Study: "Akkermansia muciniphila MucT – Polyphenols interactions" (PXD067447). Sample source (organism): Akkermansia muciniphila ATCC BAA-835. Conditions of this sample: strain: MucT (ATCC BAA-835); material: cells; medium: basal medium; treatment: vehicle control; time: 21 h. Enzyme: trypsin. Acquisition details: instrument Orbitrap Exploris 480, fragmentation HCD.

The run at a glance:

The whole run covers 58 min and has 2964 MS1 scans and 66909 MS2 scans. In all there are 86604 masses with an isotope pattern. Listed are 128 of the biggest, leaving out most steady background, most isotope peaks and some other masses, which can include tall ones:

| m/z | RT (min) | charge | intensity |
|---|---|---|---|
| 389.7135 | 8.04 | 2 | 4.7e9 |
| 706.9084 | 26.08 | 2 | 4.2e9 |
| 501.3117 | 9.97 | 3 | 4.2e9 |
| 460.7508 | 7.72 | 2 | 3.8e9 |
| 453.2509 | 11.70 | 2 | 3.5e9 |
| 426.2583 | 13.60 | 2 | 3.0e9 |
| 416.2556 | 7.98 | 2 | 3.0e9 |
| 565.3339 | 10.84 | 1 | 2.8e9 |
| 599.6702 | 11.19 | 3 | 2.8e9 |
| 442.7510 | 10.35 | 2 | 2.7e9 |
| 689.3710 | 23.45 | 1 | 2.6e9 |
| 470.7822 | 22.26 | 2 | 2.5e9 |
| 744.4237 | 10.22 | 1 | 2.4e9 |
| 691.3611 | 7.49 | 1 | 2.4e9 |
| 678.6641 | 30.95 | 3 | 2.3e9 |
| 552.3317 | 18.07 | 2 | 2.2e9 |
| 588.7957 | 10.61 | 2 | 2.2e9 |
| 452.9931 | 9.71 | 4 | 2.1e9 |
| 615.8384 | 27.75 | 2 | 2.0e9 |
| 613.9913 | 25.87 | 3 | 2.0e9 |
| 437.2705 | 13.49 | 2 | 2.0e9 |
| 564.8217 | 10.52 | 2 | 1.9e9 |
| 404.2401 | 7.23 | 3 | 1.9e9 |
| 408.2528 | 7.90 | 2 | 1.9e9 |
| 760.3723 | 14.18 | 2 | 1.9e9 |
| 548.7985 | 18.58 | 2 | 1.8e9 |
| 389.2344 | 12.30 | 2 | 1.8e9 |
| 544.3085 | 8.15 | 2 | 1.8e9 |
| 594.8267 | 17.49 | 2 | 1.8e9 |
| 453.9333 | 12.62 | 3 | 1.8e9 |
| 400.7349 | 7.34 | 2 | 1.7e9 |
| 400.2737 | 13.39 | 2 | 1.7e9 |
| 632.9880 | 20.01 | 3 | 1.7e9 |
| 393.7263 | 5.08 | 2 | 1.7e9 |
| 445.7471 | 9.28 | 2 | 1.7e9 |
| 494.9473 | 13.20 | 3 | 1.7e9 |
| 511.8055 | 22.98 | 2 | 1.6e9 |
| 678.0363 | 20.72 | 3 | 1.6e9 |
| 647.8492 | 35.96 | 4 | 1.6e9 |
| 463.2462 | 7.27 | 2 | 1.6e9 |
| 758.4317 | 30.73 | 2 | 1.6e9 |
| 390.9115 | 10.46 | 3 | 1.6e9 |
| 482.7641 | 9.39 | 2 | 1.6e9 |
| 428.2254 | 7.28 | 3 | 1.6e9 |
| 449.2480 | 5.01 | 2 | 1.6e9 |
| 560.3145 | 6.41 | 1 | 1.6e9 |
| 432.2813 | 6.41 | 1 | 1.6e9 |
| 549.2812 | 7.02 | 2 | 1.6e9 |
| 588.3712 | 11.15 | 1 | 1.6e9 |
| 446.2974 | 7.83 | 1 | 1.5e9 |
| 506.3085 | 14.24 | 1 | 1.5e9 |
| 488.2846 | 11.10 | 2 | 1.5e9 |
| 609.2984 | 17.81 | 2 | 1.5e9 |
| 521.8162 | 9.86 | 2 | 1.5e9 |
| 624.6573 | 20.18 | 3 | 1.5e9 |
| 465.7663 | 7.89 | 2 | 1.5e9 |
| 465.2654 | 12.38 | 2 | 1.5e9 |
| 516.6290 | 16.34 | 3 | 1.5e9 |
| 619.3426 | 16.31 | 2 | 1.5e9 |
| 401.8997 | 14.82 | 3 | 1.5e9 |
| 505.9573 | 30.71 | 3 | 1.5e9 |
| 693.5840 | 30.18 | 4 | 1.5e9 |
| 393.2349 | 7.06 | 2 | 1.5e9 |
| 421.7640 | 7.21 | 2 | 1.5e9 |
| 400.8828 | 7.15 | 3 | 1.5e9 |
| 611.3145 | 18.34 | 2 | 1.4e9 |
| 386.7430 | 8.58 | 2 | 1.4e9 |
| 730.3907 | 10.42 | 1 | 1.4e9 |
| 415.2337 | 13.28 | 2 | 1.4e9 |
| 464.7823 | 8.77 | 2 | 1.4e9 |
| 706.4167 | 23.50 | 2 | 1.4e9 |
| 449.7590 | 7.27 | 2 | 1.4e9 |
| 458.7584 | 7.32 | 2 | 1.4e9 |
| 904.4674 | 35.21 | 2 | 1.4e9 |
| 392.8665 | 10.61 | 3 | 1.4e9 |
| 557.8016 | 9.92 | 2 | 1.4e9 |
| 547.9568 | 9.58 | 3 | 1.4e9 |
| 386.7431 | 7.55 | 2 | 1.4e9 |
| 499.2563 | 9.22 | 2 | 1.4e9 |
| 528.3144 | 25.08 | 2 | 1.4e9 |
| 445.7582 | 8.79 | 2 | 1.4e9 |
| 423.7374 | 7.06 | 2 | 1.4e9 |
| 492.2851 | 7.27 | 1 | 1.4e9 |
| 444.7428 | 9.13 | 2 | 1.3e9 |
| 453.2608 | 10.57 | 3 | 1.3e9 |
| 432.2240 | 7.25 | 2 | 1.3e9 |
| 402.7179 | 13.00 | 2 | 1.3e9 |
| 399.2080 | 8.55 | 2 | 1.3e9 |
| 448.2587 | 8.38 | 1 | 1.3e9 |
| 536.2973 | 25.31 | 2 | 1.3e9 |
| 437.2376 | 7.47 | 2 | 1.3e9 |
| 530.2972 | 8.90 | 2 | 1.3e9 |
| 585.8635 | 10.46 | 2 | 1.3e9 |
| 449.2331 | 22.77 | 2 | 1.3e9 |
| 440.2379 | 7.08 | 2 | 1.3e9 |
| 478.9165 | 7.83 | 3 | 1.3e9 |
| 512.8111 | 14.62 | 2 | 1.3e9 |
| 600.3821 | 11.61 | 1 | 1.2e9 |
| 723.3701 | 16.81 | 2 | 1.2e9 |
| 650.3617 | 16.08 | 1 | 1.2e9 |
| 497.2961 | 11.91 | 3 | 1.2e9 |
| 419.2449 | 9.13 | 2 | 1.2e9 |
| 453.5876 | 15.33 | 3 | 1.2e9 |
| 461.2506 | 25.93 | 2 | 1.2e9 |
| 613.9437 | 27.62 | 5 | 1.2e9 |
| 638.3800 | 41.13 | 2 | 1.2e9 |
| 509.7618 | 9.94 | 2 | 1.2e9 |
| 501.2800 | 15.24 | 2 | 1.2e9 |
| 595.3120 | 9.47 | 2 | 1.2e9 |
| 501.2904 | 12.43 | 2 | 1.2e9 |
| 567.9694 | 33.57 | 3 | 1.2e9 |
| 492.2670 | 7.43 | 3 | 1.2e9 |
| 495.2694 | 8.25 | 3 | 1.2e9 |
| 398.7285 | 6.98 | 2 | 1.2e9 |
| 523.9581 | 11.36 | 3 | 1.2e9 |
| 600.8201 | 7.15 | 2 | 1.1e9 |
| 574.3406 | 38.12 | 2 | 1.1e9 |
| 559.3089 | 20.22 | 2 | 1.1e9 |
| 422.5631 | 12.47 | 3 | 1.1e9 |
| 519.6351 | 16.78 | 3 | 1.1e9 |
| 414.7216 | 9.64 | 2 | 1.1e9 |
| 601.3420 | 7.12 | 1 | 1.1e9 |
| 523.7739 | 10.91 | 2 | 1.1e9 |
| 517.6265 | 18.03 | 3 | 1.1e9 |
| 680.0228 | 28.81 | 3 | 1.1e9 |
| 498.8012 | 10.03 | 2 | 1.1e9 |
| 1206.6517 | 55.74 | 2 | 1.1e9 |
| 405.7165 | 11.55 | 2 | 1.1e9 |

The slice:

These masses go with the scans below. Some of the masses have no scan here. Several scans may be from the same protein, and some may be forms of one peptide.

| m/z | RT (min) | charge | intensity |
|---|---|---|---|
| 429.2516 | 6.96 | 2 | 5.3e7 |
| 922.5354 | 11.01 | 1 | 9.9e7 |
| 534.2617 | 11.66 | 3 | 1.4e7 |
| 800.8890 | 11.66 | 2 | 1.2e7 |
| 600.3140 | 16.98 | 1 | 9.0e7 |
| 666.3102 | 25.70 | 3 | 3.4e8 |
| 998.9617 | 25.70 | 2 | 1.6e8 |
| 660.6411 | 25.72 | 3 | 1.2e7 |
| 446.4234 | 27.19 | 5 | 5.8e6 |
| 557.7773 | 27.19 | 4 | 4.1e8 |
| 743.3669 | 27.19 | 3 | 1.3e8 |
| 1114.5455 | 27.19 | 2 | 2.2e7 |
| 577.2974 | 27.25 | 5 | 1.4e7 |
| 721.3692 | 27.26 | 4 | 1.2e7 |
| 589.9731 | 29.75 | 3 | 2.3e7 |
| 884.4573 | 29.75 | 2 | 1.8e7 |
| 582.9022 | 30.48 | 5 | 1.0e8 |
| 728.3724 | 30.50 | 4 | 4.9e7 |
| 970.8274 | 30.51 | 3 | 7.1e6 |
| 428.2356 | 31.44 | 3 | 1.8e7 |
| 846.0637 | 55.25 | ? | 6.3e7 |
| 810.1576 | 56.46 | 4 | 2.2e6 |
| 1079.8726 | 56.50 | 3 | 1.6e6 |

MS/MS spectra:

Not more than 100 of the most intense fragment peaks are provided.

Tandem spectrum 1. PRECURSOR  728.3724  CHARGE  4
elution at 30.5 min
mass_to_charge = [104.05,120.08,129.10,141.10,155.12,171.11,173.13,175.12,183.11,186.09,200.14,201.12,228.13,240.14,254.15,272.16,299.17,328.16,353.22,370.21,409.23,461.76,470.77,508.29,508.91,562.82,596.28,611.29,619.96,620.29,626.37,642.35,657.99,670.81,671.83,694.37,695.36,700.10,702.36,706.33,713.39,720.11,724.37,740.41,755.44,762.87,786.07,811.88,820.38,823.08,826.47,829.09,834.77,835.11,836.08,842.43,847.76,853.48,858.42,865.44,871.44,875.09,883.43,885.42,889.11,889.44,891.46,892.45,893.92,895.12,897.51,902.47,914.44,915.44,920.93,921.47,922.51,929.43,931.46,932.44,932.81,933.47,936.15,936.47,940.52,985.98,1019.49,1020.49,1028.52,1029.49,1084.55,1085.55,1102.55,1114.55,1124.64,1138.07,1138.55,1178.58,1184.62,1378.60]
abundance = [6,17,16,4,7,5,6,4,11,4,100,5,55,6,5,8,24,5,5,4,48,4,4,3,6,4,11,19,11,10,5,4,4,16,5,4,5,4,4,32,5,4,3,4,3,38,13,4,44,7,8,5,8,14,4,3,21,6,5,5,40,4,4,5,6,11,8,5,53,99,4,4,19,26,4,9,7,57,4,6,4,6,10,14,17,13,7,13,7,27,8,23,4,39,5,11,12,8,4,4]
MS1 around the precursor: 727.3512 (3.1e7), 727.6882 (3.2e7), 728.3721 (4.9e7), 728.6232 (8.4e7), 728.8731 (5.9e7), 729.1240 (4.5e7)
Call: NLAAGQKGLSIAFDLATHRGYDSDHPR [firm]
Fragment annotation:
  120.08 imm F
  171.11 int GL
  173.13 int LS-CO
  175.12 y(1)
  183.11 int LS-H2O
  186.09 int GQ
  200.14 a(2)
  201.12 int LS
  228.13 b(2)
  254.15 int SIA-H2O
  272.16 int SIA
  299.17 b(3)
  328.16 int AAGQ
  370.21 b(4)
  409.23 y(3)
  461.76 b(10)-H2O^2
  470.77 b(10)^2
  508.91 y(13)^3
  562.82 b(12)^2
  596.28 y(15)^3
  611.29 y(5)
  619.96 y(16)^3
  620.29 y(10)^2
  670.81 y(11)^2
  706.33 y(12)^2
  740.41 b(8)
  762.87 y(13)^2
  786.07 y(21)^3
  820.38 y(14)^2
  847.76 y(23)^3
  853.48 b(9)
  871.44 y(24)^3
  893.92 y(15)^2
  895.12 y(25)^3
  922.51 b(10)-H2O
  929.43 y(16)^2
  932.81 y(26)^3
  940.52 b(10)
  985.98 y(17)^2
  1020.49 y(18)-H2O^2
  1029.49 y(18)^2
  1114.55 y(20)^2
  1124.64 b(12)
  1178.58 y(21)^2

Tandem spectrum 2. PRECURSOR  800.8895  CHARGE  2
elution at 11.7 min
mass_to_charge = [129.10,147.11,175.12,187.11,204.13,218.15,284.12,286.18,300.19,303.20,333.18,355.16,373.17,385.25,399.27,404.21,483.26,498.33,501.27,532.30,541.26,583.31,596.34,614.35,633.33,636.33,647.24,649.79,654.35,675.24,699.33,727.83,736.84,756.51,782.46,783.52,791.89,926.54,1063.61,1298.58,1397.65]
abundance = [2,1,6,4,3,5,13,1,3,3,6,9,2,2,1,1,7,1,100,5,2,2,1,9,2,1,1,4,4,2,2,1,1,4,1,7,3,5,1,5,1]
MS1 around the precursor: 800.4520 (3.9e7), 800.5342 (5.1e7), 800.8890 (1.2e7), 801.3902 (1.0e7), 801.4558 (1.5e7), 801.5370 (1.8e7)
Call: GYDSDHPRVVGDVGK [good]
Fragment annotation:
  129.10 y(1)-H2O
  147.11 y(1)
  187.11 y(2)-NH3
  204.13 y(2)
  303.20 y(3)
  532.30 y(10)^2
  633.33 y(12)^2
  647.24 a(6)
  649.79 b(12)^2
  675.24 b(6)
  699.33 b(13)^2
  727.83 b(14)^2
  791.89 precursor-H2O^2
  926.54 y(9)
  1063.61 y(10)
  1298.58 b(12)
  1397.65 b(13)

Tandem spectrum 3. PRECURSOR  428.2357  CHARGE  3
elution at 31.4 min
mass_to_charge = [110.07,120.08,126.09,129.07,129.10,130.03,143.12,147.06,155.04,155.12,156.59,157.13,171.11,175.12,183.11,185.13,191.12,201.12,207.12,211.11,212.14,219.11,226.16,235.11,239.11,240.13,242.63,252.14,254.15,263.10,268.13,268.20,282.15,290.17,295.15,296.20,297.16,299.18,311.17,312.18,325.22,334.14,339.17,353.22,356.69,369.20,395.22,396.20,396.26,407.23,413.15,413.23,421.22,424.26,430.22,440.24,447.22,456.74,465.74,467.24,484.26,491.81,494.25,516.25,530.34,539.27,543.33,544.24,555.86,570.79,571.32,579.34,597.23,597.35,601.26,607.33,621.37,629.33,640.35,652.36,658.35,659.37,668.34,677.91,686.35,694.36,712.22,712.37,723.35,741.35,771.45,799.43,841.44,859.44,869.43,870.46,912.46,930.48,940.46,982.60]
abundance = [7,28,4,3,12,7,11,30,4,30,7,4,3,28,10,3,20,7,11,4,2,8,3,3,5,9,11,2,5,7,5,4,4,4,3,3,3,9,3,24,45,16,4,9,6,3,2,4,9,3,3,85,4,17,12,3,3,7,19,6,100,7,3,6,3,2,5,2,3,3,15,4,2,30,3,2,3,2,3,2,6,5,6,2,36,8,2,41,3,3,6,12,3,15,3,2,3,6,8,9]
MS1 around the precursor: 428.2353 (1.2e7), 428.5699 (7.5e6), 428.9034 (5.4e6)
Call: GLS[Dehydrated]IAFDLATHR [good]
Fragment annotation:
  110.07 imm H
  120.08 imm F
  143.12 a(2)
  155.12 int LS[Dehydrated]-CO
  156.59 y(2)^2
  157.13 int IA-CO
  171.11 b(2)
  175.12 y(1)
  183.11 int LS[Dehydrated]
  185.13 int IA
  191.12 int AF-CO
  207.12 y(3)^2
  212.14 a(3)
  219.11 int AF
  235.11 int FD-CO
  239.11 int TH
  240.13 b(3)
  242.63 y(4)^2
  254.15 int S[Dehydrated]IA
  263.10 int FD
  290.17 y(5)-H2O^2
  295.15 y(2)-NH3
  296.20 int LS[Dehydrated]I
  299.18 y(5)^2
  312.18 y(2)
  325.22 a(4)
  334.14 int AFD
  353.22 b(4)
  356.69 y(6)^2
  395.22 y(3)-H2O
  396.20 y(3)-NH3
  396.26 a(5)
  413.23 y(3)
  421.22 y(7)-H2O^2
  424.26 b(5)
  430.22 y(7)^2
  447.22 int IAFD
  456.74 y(8)-H2O^2
  465.74 y(8)^2
  467.24 y(4)-NH3
  484.26 y(4)
  543.33 a(6)
  571.32 b(6)
  579.34 y(5)-H2O
  597.35 y(5)
  668.34 b(7)-H2O
  686.35 b(7)
  694.36 y(6)-H2O
  712.37 y(6)
  799.43 b(8)
  841.44 y(7)-H2O
  859.44 y(7)
  912.46 y(8)-H2O
  930.48 y(8)

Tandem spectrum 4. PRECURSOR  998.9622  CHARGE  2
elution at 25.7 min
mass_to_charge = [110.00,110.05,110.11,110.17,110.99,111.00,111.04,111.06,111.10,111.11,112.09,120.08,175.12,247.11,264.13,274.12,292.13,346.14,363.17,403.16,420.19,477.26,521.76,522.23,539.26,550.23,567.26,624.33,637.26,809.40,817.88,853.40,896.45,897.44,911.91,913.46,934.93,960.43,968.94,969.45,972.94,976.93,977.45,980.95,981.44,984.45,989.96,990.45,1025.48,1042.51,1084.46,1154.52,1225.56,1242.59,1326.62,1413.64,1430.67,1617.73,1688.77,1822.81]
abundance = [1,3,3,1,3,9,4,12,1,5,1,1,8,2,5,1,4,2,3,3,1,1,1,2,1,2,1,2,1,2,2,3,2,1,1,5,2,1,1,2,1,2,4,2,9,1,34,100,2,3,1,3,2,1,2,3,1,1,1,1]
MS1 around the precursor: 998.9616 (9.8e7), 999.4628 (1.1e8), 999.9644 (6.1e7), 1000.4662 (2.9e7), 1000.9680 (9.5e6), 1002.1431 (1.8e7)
Call: QYAGFSTAEESNAFYRR [firm]
Fragment annotation:
  112.09 imm R-NH3
  120.08 imm F
  175.12 y(1)
  264.13 a(2)
  274.12 b(2)-H2O
  292.13 b(2)
  346.14 b(3)-NH3
  363.17 b(3)
  403.16 b(4)-NH3
  420.19 b(4)
  477.26 y(3)-NH3
  521.76 y(8)^2
  539.26 a(5)
  550.23 b(5)-NH3
  567.26 b(5)
  624.33 y(4)-NH3
  637.26 b(6)-NH3
  817.88 y(14)^2
  853.40 y(15)^2
  911.91 b(16)^2
  913.46 y(7)
  934.93 y(16)^2
  989.96 precursor-H2O^2
  990.45 precursor-NH3^2
  1025.48 y(8)-NH3
  1042.51 y(8)
  1084.46 b(10)
  1154.52 y(9)-NH3
  1225.56 y(10)-NH3
  1242.59 y(10)
  1326.62 y(11)-NH3
  1413.64 y(12)-NH3
  1430.67 y(12)
  1617.73 y(14)-NH3
  1688.77 y(15)-NH3
  1822.81 b(16)

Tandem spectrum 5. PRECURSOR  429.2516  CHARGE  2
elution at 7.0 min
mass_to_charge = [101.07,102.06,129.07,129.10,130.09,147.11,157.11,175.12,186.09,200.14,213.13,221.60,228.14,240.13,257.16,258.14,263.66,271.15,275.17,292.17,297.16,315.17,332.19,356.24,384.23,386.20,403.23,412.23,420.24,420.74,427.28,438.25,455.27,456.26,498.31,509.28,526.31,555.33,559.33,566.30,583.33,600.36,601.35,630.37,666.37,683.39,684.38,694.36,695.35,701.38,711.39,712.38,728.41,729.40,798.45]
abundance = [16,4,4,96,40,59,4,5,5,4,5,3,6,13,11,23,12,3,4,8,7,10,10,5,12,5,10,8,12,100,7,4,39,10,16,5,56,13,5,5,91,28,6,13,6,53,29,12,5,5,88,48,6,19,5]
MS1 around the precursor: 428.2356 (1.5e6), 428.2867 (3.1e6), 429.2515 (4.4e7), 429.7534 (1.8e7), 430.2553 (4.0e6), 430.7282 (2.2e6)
Call: RNLAAGQK [firm]
Fragment annotation:
  101.07 imm Q
  129.07 int AG
  129.10 y(1)-H2O
  130.09 y(1)-NH3
  147.11 y(1)
  186.09 int GQ
  228.14 b(4)^2
  257.16 y(2)-H2O
  258.14 y(2)-NH3
  263.66 b(5)^2
  271.15 b(2)
  275.17 y(2)
  292.17 b(6)^2
  315.17 y(3)-NH3
  332.19 y(3)
  356.24 a(3)
  384.23 b(3)
  386.20 y(4)-NH3
  403.23 y(4)
  420.24 precursor-H2O^2
  420.74 precursor-NH3^2
  427.28 a(4)
  455.27 b(4)
  498.31 a(5)
  509.28 b(5)-NH3
  526.31 b(5)
  555.33 a(6)
  583.33 b(6)
  683.39 a(7)
  694.36 b(7)-NH3
  711.39 b(7)

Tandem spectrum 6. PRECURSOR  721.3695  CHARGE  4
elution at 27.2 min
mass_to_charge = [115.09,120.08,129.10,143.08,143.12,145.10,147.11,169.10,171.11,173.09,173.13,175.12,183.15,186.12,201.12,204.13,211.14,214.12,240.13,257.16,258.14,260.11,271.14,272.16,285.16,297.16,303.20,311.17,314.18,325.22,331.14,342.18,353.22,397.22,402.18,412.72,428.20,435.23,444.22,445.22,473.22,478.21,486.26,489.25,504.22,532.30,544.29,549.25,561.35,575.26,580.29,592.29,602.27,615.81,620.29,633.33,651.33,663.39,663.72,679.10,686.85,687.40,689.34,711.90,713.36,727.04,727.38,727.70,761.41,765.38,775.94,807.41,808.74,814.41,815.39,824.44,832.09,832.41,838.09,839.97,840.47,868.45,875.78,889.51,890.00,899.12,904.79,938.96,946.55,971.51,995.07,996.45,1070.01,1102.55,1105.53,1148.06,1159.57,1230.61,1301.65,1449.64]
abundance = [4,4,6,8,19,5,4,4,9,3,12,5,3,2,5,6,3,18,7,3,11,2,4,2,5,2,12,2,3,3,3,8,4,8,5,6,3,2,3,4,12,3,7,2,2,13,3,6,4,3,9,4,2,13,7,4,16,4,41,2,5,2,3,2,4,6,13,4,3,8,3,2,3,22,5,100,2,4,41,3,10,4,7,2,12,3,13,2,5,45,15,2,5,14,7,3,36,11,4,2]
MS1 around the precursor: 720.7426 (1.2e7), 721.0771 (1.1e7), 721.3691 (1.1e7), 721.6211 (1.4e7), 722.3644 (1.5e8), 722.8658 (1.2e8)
Against scan 2, this peptide measures about 1281.68 Da heavier. Shared peaks include that scan's y(1), y(2), y(3), y(10)^2 and y(12)^2.
Call: GLSIAFDLATHRGYDSDHPRVVGDVGK [firm]
Fragment annotation:
  120.08 imm F
  129.10 y(1)-H2O
  143.12 a(2)
  147.11 y(1)
  171.11 b(2)
  186.12 y(2)-H2O
  204.13 y(2)
  240.13 b(3)-H2O
  258.14 b(3)
  272.16 int SIA
  303.20 y(3)
  353.22 b(4)-H2O
  532.30 y(10)^2
  633.33 y(12)^2
  689.34 y(19)^3
  727.04 y(20)^3
  727.38 y(20)^3+i
  765.38 y(21)^3
  814.41 y(22)^3
  838.09 y(23)^3
  875.78 y(24)^3
  904.79 y(25)^3
  938.96 y(17)-NH3^2
Another precursor seems to contribute: AAAAGMFPGGYFKR, charge 2, m/z 722.36; its peaks: b(2) 143.08, y(1) 175.12, b(3) 214.12, b(4) 285.16, b(5) 342.18, b(6) 473.22, b(7) 620.29, y(7) 824.44, y(8) 971.51, y(9) 1102.55, y(10) 1159.57, y(11) 1230.61, y(12) 1301.65

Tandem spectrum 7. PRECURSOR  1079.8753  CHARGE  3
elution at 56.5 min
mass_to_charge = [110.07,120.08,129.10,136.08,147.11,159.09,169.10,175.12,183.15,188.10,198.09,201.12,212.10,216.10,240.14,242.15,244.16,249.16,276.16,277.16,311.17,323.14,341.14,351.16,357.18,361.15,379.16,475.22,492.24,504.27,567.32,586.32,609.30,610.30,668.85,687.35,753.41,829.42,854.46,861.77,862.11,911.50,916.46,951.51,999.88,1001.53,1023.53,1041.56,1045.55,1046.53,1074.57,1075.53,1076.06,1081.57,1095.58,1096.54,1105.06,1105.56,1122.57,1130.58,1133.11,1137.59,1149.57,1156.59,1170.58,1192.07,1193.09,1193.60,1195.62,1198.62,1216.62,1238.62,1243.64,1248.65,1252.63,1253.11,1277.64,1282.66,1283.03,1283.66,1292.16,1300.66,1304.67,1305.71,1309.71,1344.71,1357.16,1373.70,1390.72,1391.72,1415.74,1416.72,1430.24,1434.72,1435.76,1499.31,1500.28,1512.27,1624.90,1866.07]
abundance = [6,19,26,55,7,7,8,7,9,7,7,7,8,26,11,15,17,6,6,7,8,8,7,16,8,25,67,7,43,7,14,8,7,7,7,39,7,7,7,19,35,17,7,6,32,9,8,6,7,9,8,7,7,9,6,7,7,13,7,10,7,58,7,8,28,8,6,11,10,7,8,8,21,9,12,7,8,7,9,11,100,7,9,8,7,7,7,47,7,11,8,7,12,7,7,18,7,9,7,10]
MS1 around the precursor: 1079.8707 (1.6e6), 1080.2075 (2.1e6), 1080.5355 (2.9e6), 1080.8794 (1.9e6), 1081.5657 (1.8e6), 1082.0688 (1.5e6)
Call: NTYIYPPDPSMRIIADIFEFTSKYMPK [firm]
Fragment annotation:
  120.08 imm F
  129.10 y(1)-H2O
  136.08 imm Y
  147.11 y(1)
  188.10 y(3)^2
  198.09 b(2)-H2O
  216.10 b(2)
  244.16 y(2)
  249.16 int YI-CO
  277.16 int YI
  351.16 a(3)
  361.15 b(3)-H2O
  379.16 b(3)
  475.22 b(4)-NH3
  492.24 b(4)
  687.35 y(11)-NH3^2
  753.41 y(6)
  854.46 y(7)
  1001.53 y(8)
  1045.55 y(17)^2
  1137.59 y(19)^2
  1243.64 y(21)^2
  1277.64 y(10)
  1283.66 y(22)-NH3^2
  1292.16 y(22)^2
  1373.70 y(23)^2
  1390.72 y(11)
  1430.24 y(24)^2

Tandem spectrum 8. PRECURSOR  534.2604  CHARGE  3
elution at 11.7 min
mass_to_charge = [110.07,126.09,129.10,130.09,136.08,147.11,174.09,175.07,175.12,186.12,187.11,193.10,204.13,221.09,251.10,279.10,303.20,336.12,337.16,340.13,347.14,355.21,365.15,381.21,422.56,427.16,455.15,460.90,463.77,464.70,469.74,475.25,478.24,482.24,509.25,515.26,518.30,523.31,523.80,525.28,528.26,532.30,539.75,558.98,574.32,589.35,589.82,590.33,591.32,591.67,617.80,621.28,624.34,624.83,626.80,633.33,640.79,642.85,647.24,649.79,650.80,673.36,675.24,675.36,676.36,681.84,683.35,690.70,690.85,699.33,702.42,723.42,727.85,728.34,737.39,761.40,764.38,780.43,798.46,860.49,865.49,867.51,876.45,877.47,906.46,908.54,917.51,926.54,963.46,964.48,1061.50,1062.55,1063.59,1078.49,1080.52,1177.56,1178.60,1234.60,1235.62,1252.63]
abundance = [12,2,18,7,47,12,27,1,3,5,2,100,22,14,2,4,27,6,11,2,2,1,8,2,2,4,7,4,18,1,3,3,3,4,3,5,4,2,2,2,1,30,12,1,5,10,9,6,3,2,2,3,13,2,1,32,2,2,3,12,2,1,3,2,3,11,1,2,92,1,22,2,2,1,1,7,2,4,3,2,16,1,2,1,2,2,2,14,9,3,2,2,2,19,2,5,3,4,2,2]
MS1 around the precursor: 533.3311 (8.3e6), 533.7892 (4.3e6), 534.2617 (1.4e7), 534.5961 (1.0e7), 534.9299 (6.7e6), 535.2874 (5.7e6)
The same neutral mass as scan 2, at another charge and at about the same time. Recurring here: scan 2's b(12)^2, b(13)^2, y(1), y(2), y(3), y(9), y(10)^2 and y(12)^2.
Call: GYDSDHPRVVGDVGK [firm]
Fragment annotation:
  110.07 imm H
  129.10 y(1)-H2O
  130.09 y(1)-NH3
  136.08 imm Y
  147.11 y(1)
  186.12 y(2)-H2O
  187.11 y(2)-NH3
  193.10 a(2)
  204.13 y(2)
  221.09 b(2)
  251.10 int YD-CO
  279.10 int YD
  303.20 y(3)
  336.12 b(3)
  340.13 int SDH
  422.56 y(12)^3
  455.15 int DSDH
  460.90 y(13)^3
  463.77 y(9)^2
  464.70 b(8)^2
  475.25 y(5)
  515.26 y(14)^3
  528.26 precursor-H2O^3
  532.30 y(10)^2
  574.32 y(6)
  589.82 y(11)^2
  624.34 int PRVVGD
  633.33 y(12)^2
  647.24 a(6)
  649.79 b(12)^2
  675.24 b(6)
  681.84 y(13)-H2O^2
  690.85 y(13)^2
  699.33 b(13)^2
  908.54 y(9)-H2O
  926.54 y(9)

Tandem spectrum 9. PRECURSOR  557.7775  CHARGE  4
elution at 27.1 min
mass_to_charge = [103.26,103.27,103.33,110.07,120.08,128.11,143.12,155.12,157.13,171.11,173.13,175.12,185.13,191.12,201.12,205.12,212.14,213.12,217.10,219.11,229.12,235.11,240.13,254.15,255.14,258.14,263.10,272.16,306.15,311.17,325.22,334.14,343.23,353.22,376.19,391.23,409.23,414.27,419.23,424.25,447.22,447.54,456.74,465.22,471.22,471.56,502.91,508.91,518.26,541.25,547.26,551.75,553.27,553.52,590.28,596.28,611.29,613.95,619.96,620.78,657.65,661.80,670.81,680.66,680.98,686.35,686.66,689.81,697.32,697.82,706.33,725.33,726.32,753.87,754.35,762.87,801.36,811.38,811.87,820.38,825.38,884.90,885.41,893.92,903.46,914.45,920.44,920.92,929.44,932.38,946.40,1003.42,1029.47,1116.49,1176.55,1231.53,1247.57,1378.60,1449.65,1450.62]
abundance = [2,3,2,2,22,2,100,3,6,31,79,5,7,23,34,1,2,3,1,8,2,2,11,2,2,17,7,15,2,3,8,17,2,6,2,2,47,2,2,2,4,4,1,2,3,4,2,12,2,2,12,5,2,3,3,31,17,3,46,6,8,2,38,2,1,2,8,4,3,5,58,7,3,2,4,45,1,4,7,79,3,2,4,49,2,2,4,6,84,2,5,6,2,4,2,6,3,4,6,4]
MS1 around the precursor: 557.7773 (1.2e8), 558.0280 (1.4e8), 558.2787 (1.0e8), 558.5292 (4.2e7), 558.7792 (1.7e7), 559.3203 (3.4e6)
Compared with scan 6, this peptide measures about 654.37 Da lighter. The peaks in common include scan 6's b(2) and b(3). Shifted by that mass, divided by the ion's charge: that scan's y(10)^2 to 205.12 (y(3)^2 here), y(12)^2 to 306.15 (y(5)^2 here), y(19)^3 to 471.22 (y(12)^3 here), y(20)^3 to 508.91 (y(13)^3 here), y(21)^3 to 547.26 (y(14)^3 here).
Call: GLSIAFDLATHRGYDSDHPR [firm]
Fragment annotation:
  110.07 imm H
  120.08 imm F
  143.12 a(2)
  157.13 int IA-CO
  171.11 b(2)
  173.13 int LS-CO
  175.12 y(1)
  185.13 int IA
  191.12 int AF-CO
  201.12 int LS
  205.12 y(3)^2
  219.11 int AF
  229.12 int DL
  235.11 int FD-CO
  240.13 b(3)-H2O
  254.15 int SIA-H2O
  255.14 y(2)-NH3
  258.14 b(3)
  263.10 int FD
  272.16 int SIA
  306.15 y(5)^2
  334.14 int AFD
  353.22 b(4)-H2O
  376.19 int FDL
  409.23 y(3)
  419.23 int SIAF
  424.25 b(5)-H2O
  447.22 int IAFD
  447.54 y(11)^3
  471.22 y(12)^3
  471.56 y(12)^3+i
  508.91 y(13)^3
  547.26 y(14)^3
  553.27 precursor-H2O^4
  553.52 precursor-NH3^4
  596.28 y(15)^3
  611.29 y(5)
  619.96 y(16)^3
  657.65 y(17)^3
  661.80 y(11)-H2O^2
  670.81 y(11)^2
  686.35 b(7)-H2O
  686.66 y(18)^3
  697.32 y(12)-H2O^2
  697.82 y(12)-NH3^2
  706.33 y(12)^2
  726.32 y(6)
  753.87 y(13)-H2O^2
  754.35 y(13)-NH3^2
  762.87 y(13)^2
  811.38 y(14)-H2O^2
  811.87 y(14)-NH3^2
  820.38 y(14)^2
  884.90 y(15)-H2O^2
  885.41 y(15)-NH3^2
  893.92 y(15)^2
  920.92 y(16)-NH3^2
  929.44 y(16)^2
  946.40 y(8)

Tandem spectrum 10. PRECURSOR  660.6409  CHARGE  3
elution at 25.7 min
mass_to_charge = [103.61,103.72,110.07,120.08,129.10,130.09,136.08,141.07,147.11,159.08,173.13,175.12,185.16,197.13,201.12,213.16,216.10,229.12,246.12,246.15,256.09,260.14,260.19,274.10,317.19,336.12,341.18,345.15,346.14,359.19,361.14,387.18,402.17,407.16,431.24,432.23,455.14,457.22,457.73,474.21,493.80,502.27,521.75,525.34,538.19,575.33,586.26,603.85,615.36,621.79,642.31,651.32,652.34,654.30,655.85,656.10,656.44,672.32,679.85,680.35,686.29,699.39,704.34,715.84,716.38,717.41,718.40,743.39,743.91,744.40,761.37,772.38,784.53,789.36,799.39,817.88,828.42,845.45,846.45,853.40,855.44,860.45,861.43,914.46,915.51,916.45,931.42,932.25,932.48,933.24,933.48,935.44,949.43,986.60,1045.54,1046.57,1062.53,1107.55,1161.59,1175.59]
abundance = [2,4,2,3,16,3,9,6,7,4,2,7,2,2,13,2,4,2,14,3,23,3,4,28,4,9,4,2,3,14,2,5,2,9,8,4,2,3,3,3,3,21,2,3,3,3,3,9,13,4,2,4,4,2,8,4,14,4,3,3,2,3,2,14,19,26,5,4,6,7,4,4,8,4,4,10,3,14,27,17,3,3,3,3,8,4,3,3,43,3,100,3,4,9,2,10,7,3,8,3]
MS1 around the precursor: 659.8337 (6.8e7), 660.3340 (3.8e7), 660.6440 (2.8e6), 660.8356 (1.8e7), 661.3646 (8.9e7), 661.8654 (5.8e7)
Against scan 4, the neutral mass is about 17.01 Da lighter. The peaks in common include that scan's y(1), y(8)^2, y(14)^2 and y(15)^2.
Call: [Gln->pyro-Glu]-QYAGFSTAEESNAFYRR [good]
Fragment annotation:
  120.08 imm F
  136.08 imm Y
  175.12 y(1)
  346.14 b(3)
  521.75 y(8)^2
  621.79 y(10)^2
  672.32 y(11)^2
  715.84 y(12)^2
  789.36 y(13)^2
  817.88 y(14)^2
  853.40 y(15)^2
Another precursor seems to contribute: DGYAMKPVSILK, charge 2, m/z 661.37; its peaks: y(1) 147.11, y(2) 260.19, b(3) 336.12, b(4) 407.16, y(7) 784.53, y(9) 986.60

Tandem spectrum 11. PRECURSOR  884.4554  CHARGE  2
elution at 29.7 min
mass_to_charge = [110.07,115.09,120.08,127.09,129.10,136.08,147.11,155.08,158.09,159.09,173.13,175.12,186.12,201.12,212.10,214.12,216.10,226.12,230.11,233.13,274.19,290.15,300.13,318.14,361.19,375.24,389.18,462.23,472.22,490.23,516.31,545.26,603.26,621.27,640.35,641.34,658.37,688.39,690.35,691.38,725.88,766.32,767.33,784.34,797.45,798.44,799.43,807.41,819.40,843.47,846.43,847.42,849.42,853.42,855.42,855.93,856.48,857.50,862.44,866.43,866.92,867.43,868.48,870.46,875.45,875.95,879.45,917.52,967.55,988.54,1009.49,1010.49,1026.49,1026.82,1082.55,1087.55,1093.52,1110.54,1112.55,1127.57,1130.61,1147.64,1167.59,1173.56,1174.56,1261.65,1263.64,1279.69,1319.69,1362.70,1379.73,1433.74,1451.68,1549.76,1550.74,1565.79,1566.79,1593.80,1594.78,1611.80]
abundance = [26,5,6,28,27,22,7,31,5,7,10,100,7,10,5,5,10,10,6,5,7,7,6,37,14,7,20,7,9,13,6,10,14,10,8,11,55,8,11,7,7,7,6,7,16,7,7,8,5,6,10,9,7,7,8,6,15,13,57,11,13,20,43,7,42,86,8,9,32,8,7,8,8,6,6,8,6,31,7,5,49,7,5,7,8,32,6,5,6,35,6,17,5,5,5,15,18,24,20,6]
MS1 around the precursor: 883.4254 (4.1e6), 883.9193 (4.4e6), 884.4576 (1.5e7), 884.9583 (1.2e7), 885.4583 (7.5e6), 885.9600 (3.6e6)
Call: GPYATMYVARPWTVR [firm]
Fragment annotation:
  127.09 a(2)
  136.08 imm Y
  155.08 b(2)
  158.09 y(1)-NH3
  159.09 imm W
  173.13 int TV-CO
  175.12 y(1)
  201.12 int TV
  274.19 y(2)
  290.15 a(3)
  300.13 b(3)-H2O
  318.14 b(3)
  361.19 a(4)
  375.24 y(3)
  389.18 b(4)
  462.23 a(5)
  472.22 b(5)-H2O
  490.23 b(5)
  603.26 b(6)-H2O
  621.27 b(6)
  640.35 y(5)-H2O
  641.34 y(5)-NH3
  658.37 y(5)
  725.88 y(12)^2
  766.32 b(7)-H2O
  784.34 b(7)
  797.45 y(6)-NH3
  807.41 y(13)^2
  847.42 y(14)-NH3^2
  855.93 y(14)^2
  868.48 y(7)-NH3
  875.45 precursor-H2O^2
  875.95 precursor-NH3^2
  967.55 y(8)-NH3
  1082.55 a(10)
  1093.52 b(10)-NH3
  1110.54 b(10)
  1130.61 y(9)-NH3
  1147.64 y(9)
  1261.65 y(10)-NH3
  1362.70 y(11)-NH3
  1379.73 y(11)
  1433.74 y(12)-NH3
  1565.79 a(14)
  1566.79 a(14)+i
  1593.80 b(14)

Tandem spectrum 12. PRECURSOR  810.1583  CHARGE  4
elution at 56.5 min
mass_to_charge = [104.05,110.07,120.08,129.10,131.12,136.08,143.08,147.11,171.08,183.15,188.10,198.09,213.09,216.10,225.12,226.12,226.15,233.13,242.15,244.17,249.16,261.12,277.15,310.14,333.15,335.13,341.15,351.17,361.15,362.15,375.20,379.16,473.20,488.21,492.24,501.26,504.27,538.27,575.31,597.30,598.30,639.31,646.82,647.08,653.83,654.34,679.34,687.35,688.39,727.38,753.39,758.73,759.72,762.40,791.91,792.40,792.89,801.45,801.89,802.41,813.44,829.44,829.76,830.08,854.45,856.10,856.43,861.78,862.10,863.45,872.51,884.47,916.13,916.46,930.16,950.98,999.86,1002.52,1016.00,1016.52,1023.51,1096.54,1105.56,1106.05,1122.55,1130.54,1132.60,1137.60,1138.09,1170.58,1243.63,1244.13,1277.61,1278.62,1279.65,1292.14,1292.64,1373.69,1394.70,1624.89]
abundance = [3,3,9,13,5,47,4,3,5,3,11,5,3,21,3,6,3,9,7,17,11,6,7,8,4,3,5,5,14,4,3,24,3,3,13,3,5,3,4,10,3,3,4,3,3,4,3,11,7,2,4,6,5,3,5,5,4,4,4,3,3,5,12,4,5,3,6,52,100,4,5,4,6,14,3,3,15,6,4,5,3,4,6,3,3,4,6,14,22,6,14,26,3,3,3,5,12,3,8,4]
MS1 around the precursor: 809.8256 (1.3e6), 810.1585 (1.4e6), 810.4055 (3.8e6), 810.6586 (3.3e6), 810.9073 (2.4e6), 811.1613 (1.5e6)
The same neutral mass as scan 7, at another charge and at about the same time. The peaks in common include that scan's b(4), y(1), y(2), y(7), y(19)^2, y(21)^2, y(22)^2 and y(23)^2.
Call: NTYIYPPDPSMRIIADIFEFTSKYMPK [firm]
Fragment annotation:
  104.05 imm M
  120.08 imm F
  129.10 y(1)-H2O
  136.08 imm Y
  147.11 y(1)
  188.10 a(2)
  198.09 b(2)-H2O
  216.10 b(2)
  226.15 y(2)-H2O
  244.17 y(2)
  261.12 y(4)-NH3^2
  310.14 int PPD
  351.17 a(3)
  361.15 b(3)-H2O
  375.20 y(3)
  379.16 b(3)
  473.20 int YPPD
  492.24 b(4)
  501.26 y(8)^2
  538.27 y(4)
  639.31 y(10)^2
  687.35 y(11)-NH3^2
  753.39 y(6)
  758.73 y(19)^3
  854.45 y(7)
  861.78 y(22)^3
  916.13 y(23)^3
  916.46 y(23)^3+i
  1130.54 y(9)
  1137.60 y(19)^2
  1138.09 y(19)^2+i
  1243.63 y(21)^2
  1244.13 y(21)^2+i
  1277.61 y(10)
  1278.62 y(10)+i
  1292.14 y(22)^2
  1292.64 y(22)^2+i
  1373.69 y(23)^2

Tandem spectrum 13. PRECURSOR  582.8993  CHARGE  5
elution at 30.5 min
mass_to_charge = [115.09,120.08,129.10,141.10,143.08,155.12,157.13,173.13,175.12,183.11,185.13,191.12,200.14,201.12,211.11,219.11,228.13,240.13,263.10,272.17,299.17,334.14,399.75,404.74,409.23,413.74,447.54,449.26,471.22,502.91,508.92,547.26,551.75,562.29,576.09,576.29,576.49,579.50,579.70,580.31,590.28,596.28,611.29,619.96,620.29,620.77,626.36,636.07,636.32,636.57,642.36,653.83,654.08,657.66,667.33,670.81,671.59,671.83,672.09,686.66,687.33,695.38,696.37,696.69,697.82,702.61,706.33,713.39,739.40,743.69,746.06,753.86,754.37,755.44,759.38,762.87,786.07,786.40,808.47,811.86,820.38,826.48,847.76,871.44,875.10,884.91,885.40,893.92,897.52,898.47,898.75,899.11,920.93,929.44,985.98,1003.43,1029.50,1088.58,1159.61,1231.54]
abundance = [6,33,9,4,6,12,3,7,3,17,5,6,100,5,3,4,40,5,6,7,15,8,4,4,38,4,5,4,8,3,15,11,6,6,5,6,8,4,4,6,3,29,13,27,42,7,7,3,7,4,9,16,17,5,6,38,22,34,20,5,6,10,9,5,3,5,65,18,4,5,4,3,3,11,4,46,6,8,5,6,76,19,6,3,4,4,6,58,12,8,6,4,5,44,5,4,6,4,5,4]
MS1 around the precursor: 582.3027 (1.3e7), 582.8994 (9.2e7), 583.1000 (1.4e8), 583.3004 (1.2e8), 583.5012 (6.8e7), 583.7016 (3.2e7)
Same neutral mass as scan 1, in a different charge state and at about the same time. Recurring here: that scan's y(15)^3, y(16)^2, y(16)^3, y(17)^2, y(18)^2, y(21)^3, y(23)^3 and y(24)^3.
Call: NLAAGQKGLSIAFDLATHRGYDSDHPR [firm]
Fragment annotation:
  115.09 int AA-CO
  120.08 imm F
  143.08 int AA
  157.13 int LA-CO
  173.13 int LS-CO
  175.12 y(1)
  183.11 int LS-H2O
  185.13 int LA
  191.12 int AF-CO
  200.14 a(2)
  201.12 int LS
  211.11 b(2)-NH3
  219.11 int AF
  228.13 b(2)
  263.10 int FD
  272.17 y(2)
  299.17 b(3)
  334.14 int AFD
  409.23 y(3)
  447.54 y(11)^3
  471.22 y(12)^3
  508.92 y(13)^3
  547.26 y(14)^3
  551.75 y(9)^2
  579.50 precursor-NH3^5
  579.70 precursor-NH3^5+i
  596.28 y(15)^3
  611.29 y(5)
  619.96 y(16)^3
  620.29 y(10)^2
  657.66 y(17)^3
  670.81 y(11)^2
  686.66 y(18)^3
  697.82 y(12)-NH3^2
  706.33 y(12)^2
  753.86 y(13)-H2O^2
  754.37 y(13)-H2O^2+i
  762.87 y(13)^2
  786.07 y(21)^3
  811.86 y(14)-NH3^2
  820.38 y(14)^2
  847.76 y(23)^3
  871.44 y(24)^3
  884.91 y(15)-H2O^2
  885.40 y(15)-NH3^2
  893.92 y(15)^2
  929.44 y(16)^2
  985.98 y(17)^2
  1029.50 y(18)^2

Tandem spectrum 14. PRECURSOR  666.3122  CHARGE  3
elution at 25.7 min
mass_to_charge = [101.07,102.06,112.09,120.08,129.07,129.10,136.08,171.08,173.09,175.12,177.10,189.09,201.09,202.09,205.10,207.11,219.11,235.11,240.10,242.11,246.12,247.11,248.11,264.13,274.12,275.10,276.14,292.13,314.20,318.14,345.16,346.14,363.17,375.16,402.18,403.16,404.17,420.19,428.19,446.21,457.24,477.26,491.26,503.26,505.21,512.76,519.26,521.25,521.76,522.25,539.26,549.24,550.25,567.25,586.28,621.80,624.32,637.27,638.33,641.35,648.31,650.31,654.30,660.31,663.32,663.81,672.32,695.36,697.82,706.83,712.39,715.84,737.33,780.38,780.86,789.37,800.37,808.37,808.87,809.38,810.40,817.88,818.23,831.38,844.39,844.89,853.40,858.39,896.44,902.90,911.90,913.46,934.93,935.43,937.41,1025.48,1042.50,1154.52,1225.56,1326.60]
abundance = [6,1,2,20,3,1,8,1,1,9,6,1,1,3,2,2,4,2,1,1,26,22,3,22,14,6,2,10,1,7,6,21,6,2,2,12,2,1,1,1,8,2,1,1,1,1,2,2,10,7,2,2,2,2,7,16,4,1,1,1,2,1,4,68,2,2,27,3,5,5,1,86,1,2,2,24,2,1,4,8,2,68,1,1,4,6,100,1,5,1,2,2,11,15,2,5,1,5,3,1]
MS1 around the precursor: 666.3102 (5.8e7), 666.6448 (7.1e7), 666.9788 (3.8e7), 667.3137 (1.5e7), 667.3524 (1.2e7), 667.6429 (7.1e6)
Same neutral mass as scan 4, at another charge and at about the same time. Shared peaks include that scan's b(16)^2, y(1), y(7), y(8), y(8)^2, y(14)^2, y(15)^2 and y(16)^2.
Call: QYAGFSTAEESNAFYRR [firm]
Fragment annotation:
  101.07 a(1)
  102.06 imm E
  112.09 imm R-NH3
  120.08 imm F
  129.07 int AG
  136.08 imm Y
  171.08 int ST-H2O
  173.09 int TA
  175.12 y(1)
  177.10 int GF-CO
  189.09 int ST
  201.09 int AE
  205.10 int GF
  207.11 int YA-CO
  219.11 int AF
  235.11 int YA
  264.13 a(2)
  274.12 b(2)-H2O
  275.10 b(2)-NH3
  276.14 int AGF
  292.13 b(2)
  314.20 y(2)-NH3
  345.16 b(3)-H2O
  346.14 b(3)-NH3
  363.17 b(3)
  402.18 b(4)-H2O
  403.16 b(4)-NH3
  420.19 b(4)
  457.24 y(7)^2
  477.26 y(3)-NH3
  512.76 y(8)-H2O^2
  521.76 y(8)^2
  539.26 a(5)
  549.24 b(5)-H2O
  567.25 b(5)
  586.28 y(9)^2
  621.80 y(10)^2
  624.32 y(4)-NH3
  637.27 b(6)-NH3
  641.35 y(4)
  660.31 precursor-H2O^3
  663.32 y(11)-H2O^2
  663.81 y(11)-NH3^2
  672.32 y(11)^2
  695.36 y(5)-NH3
  706.83 y(12)-H2O^2
  712.39 y(5)
  715.84 y(12)^2
  780.86 y(13)-NH3^2
  789.37 y(13)^2
  808.37 b(8)-H2O
  808.87 y(14)-H2O^2
  817.88 y(14)^2
  844.39 y(15)-H2O^2
  844.89 y(15)-NH3^2
  853.40 y(15)^2
  896.44 y(7)-NH3
  902.90 b(16)-H2O^2
  911.90 b(16)^2
  913.46 y(7)
  934.93 y(16)^2
  935.43 y(16)^2+i
  937.41 b(9)-H2O
  1025.48 y(8)-NH3
  1042.50 y(8)
  1154.52 y(9)-NH3
  1225.56 y(10)-NH3
  1326.60 y(11)-NH3

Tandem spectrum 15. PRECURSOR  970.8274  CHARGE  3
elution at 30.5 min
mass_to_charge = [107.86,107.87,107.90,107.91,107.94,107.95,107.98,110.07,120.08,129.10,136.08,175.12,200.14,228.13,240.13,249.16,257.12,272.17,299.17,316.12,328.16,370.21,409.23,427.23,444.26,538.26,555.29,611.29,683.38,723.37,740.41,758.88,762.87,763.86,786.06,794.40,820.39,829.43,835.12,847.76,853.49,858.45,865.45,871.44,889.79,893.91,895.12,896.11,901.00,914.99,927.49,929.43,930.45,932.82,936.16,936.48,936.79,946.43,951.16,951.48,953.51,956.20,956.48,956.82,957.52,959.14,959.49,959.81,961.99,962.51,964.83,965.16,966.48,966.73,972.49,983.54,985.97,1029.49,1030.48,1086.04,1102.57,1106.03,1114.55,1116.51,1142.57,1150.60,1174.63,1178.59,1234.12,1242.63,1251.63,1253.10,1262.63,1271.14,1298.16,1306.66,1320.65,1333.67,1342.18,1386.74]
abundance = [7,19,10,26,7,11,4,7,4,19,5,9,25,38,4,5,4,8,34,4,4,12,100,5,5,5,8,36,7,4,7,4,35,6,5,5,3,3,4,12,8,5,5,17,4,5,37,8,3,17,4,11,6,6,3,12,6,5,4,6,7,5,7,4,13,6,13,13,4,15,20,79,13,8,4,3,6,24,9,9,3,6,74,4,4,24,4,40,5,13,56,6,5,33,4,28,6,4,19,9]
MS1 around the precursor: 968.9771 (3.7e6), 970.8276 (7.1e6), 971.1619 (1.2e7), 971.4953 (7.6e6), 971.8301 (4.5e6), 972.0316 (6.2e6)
The same neutral mass as scan 1, at another charge and at about the same time. Shared peaks include scan 1's y(16)^2, y(17)^2, y(18)^2, y(20)^2, y(21)^2, y(24)^3, y(25)^3 and y(26)^3.
Call: NLAAGQKGLSIAFDLATHRGYDSDHPR [firm]
Fragment annotation:
  110.07 imm H
  120.08 imm F
  136.08 imm Y
  175.12 y(1)
  200.14 a(2)
  228.13 b(2)
  257.12 int AGQ
  272.17 y(2)
  299.17 b(3)
  328.16 int AAGQ
  370.21 b(4)
  409.23 y(3)
  427.23 b(5)
  538.26 b(6)-NH3
  555.29 b(6)
  611.29 y(5)
  683.38 b(7)
  723.37 b(8)-NH3
  740.41 b(8)
  762.87 y(13)^2
  820.39 y(14)^2
  853.49 b(9)
  871.44 y(24)^3
  893.91 y(15)^2
  895.12 y(25)^3
  929.43 y(16)^2
  932.82 y(26)^3
  964.83 precursor-H2O^3
  965.16 precursor-NH3^3
  985.97 y(17)^2
  1029.49 y(18)^2
  1086.04 y(19)^2
  1106.03 y(20)-NH3^2
  1114.55 y(20)^2
  1150.60 b(22)^2
  1178.59 y(21)^2
  1234.12 y(22)-NH3^2
  1242.63 y(22)^2
  1251.63 b(24)^2
  1262.63 y(23)-NH3^2
  1271.14 y(23)^2
  1298.16 y(24)-NH3^2
  1306.66 y(24)^2
  1333.67 y(25)-NH3^2
  1342.18 y(25)^2
  1386.74 b(14)

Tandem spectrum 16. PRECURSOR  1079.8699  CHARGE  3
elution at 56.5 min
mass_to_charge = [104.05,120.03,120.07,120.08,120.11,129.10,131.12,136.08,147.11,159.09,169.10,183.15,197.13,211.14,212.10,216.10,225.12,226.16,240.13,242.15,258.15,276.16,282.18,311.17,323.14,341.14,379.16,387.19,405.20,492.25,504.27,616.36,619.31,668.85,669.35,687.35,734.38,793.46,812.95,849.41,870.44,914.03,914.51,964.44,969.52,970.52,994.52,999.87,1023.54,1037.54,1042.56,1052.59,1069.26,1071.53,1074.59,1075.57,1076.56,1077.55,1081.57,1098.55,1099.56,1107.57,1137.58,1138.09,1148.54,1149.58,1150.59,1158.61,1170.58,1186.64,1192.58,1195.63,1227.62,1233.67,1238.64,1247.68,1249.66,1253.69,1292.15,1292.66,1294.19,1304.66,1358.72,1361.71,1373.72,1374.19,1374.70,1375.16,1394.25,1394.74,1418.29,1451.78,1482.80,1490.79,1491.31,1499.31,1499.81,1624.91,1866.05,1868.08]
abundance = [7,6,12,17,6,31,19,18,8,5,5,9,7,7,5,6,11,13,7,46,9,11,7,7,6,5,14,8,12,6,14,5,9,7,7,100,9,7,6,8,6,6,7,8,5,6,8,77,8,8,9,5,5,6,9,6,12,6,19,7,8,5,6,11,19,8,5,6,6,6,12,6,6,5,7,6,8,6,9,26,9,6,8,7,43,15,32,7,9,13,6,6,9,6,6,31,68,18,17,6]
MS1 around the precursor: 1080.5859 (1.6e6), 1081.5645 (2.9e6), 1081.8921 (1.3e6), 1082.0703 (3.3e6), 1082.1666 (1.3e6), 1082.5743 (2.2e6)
Same precursor as scan 7 and at about the same time. Shared peaks include that scan's b(2), b(3), b(4), y(1), y(19)^2 and y(22)^2.
Call: NTYIYPPDPSMRIIADIFEFTSKYMPK [good]
Fragment annotation:
  104.05 imm M
  120.08 imm F
  129.10 y(1)-H2O
  136.08 imm Y
  147.11 y(1)
  216.10 b(2)
  226.16 y(2)-H2O
  379.16 b(3)
  492.25 b(4)
  687.35 y(11)-NH3^2
  849.41 b(7)
  964.44 b(8)
  1137.58 y(19)^2
  1148.54 b(10)
  1192.58 b(20)^2
  1292.15 y(22)^2
  1292.66 y(22)^2+i

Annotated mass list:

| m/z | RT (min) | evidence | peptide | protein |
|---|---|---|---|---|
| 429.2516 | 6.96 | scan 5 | RNLAAGQK | methylmalonyl-CoA mutase (B2UNS8) |
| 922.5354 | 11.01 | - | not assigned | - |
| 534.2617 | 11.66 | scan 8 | GYDSDHPRVVGDVGK | methylmalonyl-CoA mutase (B2UNS8) |
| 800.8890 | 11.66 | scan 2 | GYDSDHPRVVGDVGK | methylmalonyl-CoA mutase (B2UNS8) |
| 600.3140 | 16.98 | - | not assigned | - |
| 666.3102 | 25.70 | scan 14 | QYAGFSTAEESNAFYRR | methylmalonyl-CoA mutase (B2UNS8) |
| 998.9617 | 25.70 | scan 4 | QYAGFSTAEESNAFYRR | methylmalonyl-CoA mutase (B2UNS8) |
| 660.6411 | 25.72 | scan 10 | [Gln->pyro-Glu]-QYAGFSTAEESNAFYRR | methylmalonyl-CoA mutase (B2UNS8) |
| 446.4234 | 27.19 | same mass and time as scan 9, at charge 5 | GLSIAFDLATHRGYDSDHPR | methylmalonyl-CoA mutase (B2UNS8) |
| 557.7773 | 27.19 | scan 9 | GLSIAFDLATHRGYDSDHPR | methylmalonyl-CoA mutase (B2UNS8) |
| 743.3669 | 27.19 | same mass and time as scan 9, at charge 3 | GLSIAFDLATHRGYDSDHPR | methylmalonyl-CoA mutase (B2UNS8) |
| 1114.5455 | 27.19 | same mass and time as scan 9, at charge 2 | GLSIAFDLATHRGYDSDHPR | methylmalonyl-CoA mutase (B2UNS8) |
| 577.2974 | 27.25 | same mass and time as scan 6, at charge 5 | GLSIAFDLATHRGYDSDHPRVVGDVGK | methylmalonyl-CoA mutase (B2UNS8) |
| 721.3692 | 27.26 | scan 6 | GLSIAFDLATHRGYDSDHPRVVGDVGK | methylmalonyl-CoA mutase (B2UNS8) |
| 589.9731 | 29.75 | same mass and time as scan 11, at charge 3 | GPYATMYVARPWTVR | methylmalonyl-CoA mutase (B2UNS8) |
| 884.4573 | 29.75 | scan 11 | GPYATMYVARPWTVR | methylmalonyl-CoA mutase (B2UNS8) |
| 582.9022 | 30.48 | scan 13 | NLAAGQKGLSIAFDLATHRGYDSDHPR | methylmalonyl-CoA mutase (B2UNS8) |
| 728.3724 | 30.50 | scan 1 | NLAAGQKGLSIAFDLATHRGYDSDHPR | methylmalonyl-CoA mutase (B2UNS8) |
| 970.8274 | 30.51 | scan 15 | NLAAGQKGLSIAFDLATHRGYDSDHPR | methylmalonyl-CoA mutase (B2UNS8) |
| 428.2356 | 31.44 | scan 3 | GLS[Dehydrated]IAFDLATHR | methylmalonyl-CoA mutase (B2UNS8) |
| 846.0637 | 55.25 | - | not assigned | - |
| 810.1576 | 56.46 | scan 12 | NTYIYPPDPSMRIIADIFEFTSKYMPK | methylmalonyl-CoA mutase (B2UNS8) |
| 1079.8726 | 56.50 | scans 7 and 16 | NTYIYPPDPSMRIIADIFEFTSKYMPK | methylmalonyl-CoA mutase (B2UNS8) |

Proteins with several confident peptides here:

- Scans 1, 2, 3, 4, 5, 6, 7, 8, 9, 10, 11, 12, 13, 14, 15 and 16: 9 peptides of methylmalonyl-CoA mutase (Amuc_1983, B2UNS8). These scans cover residues 64-129 and 199-225 of its 714 residues.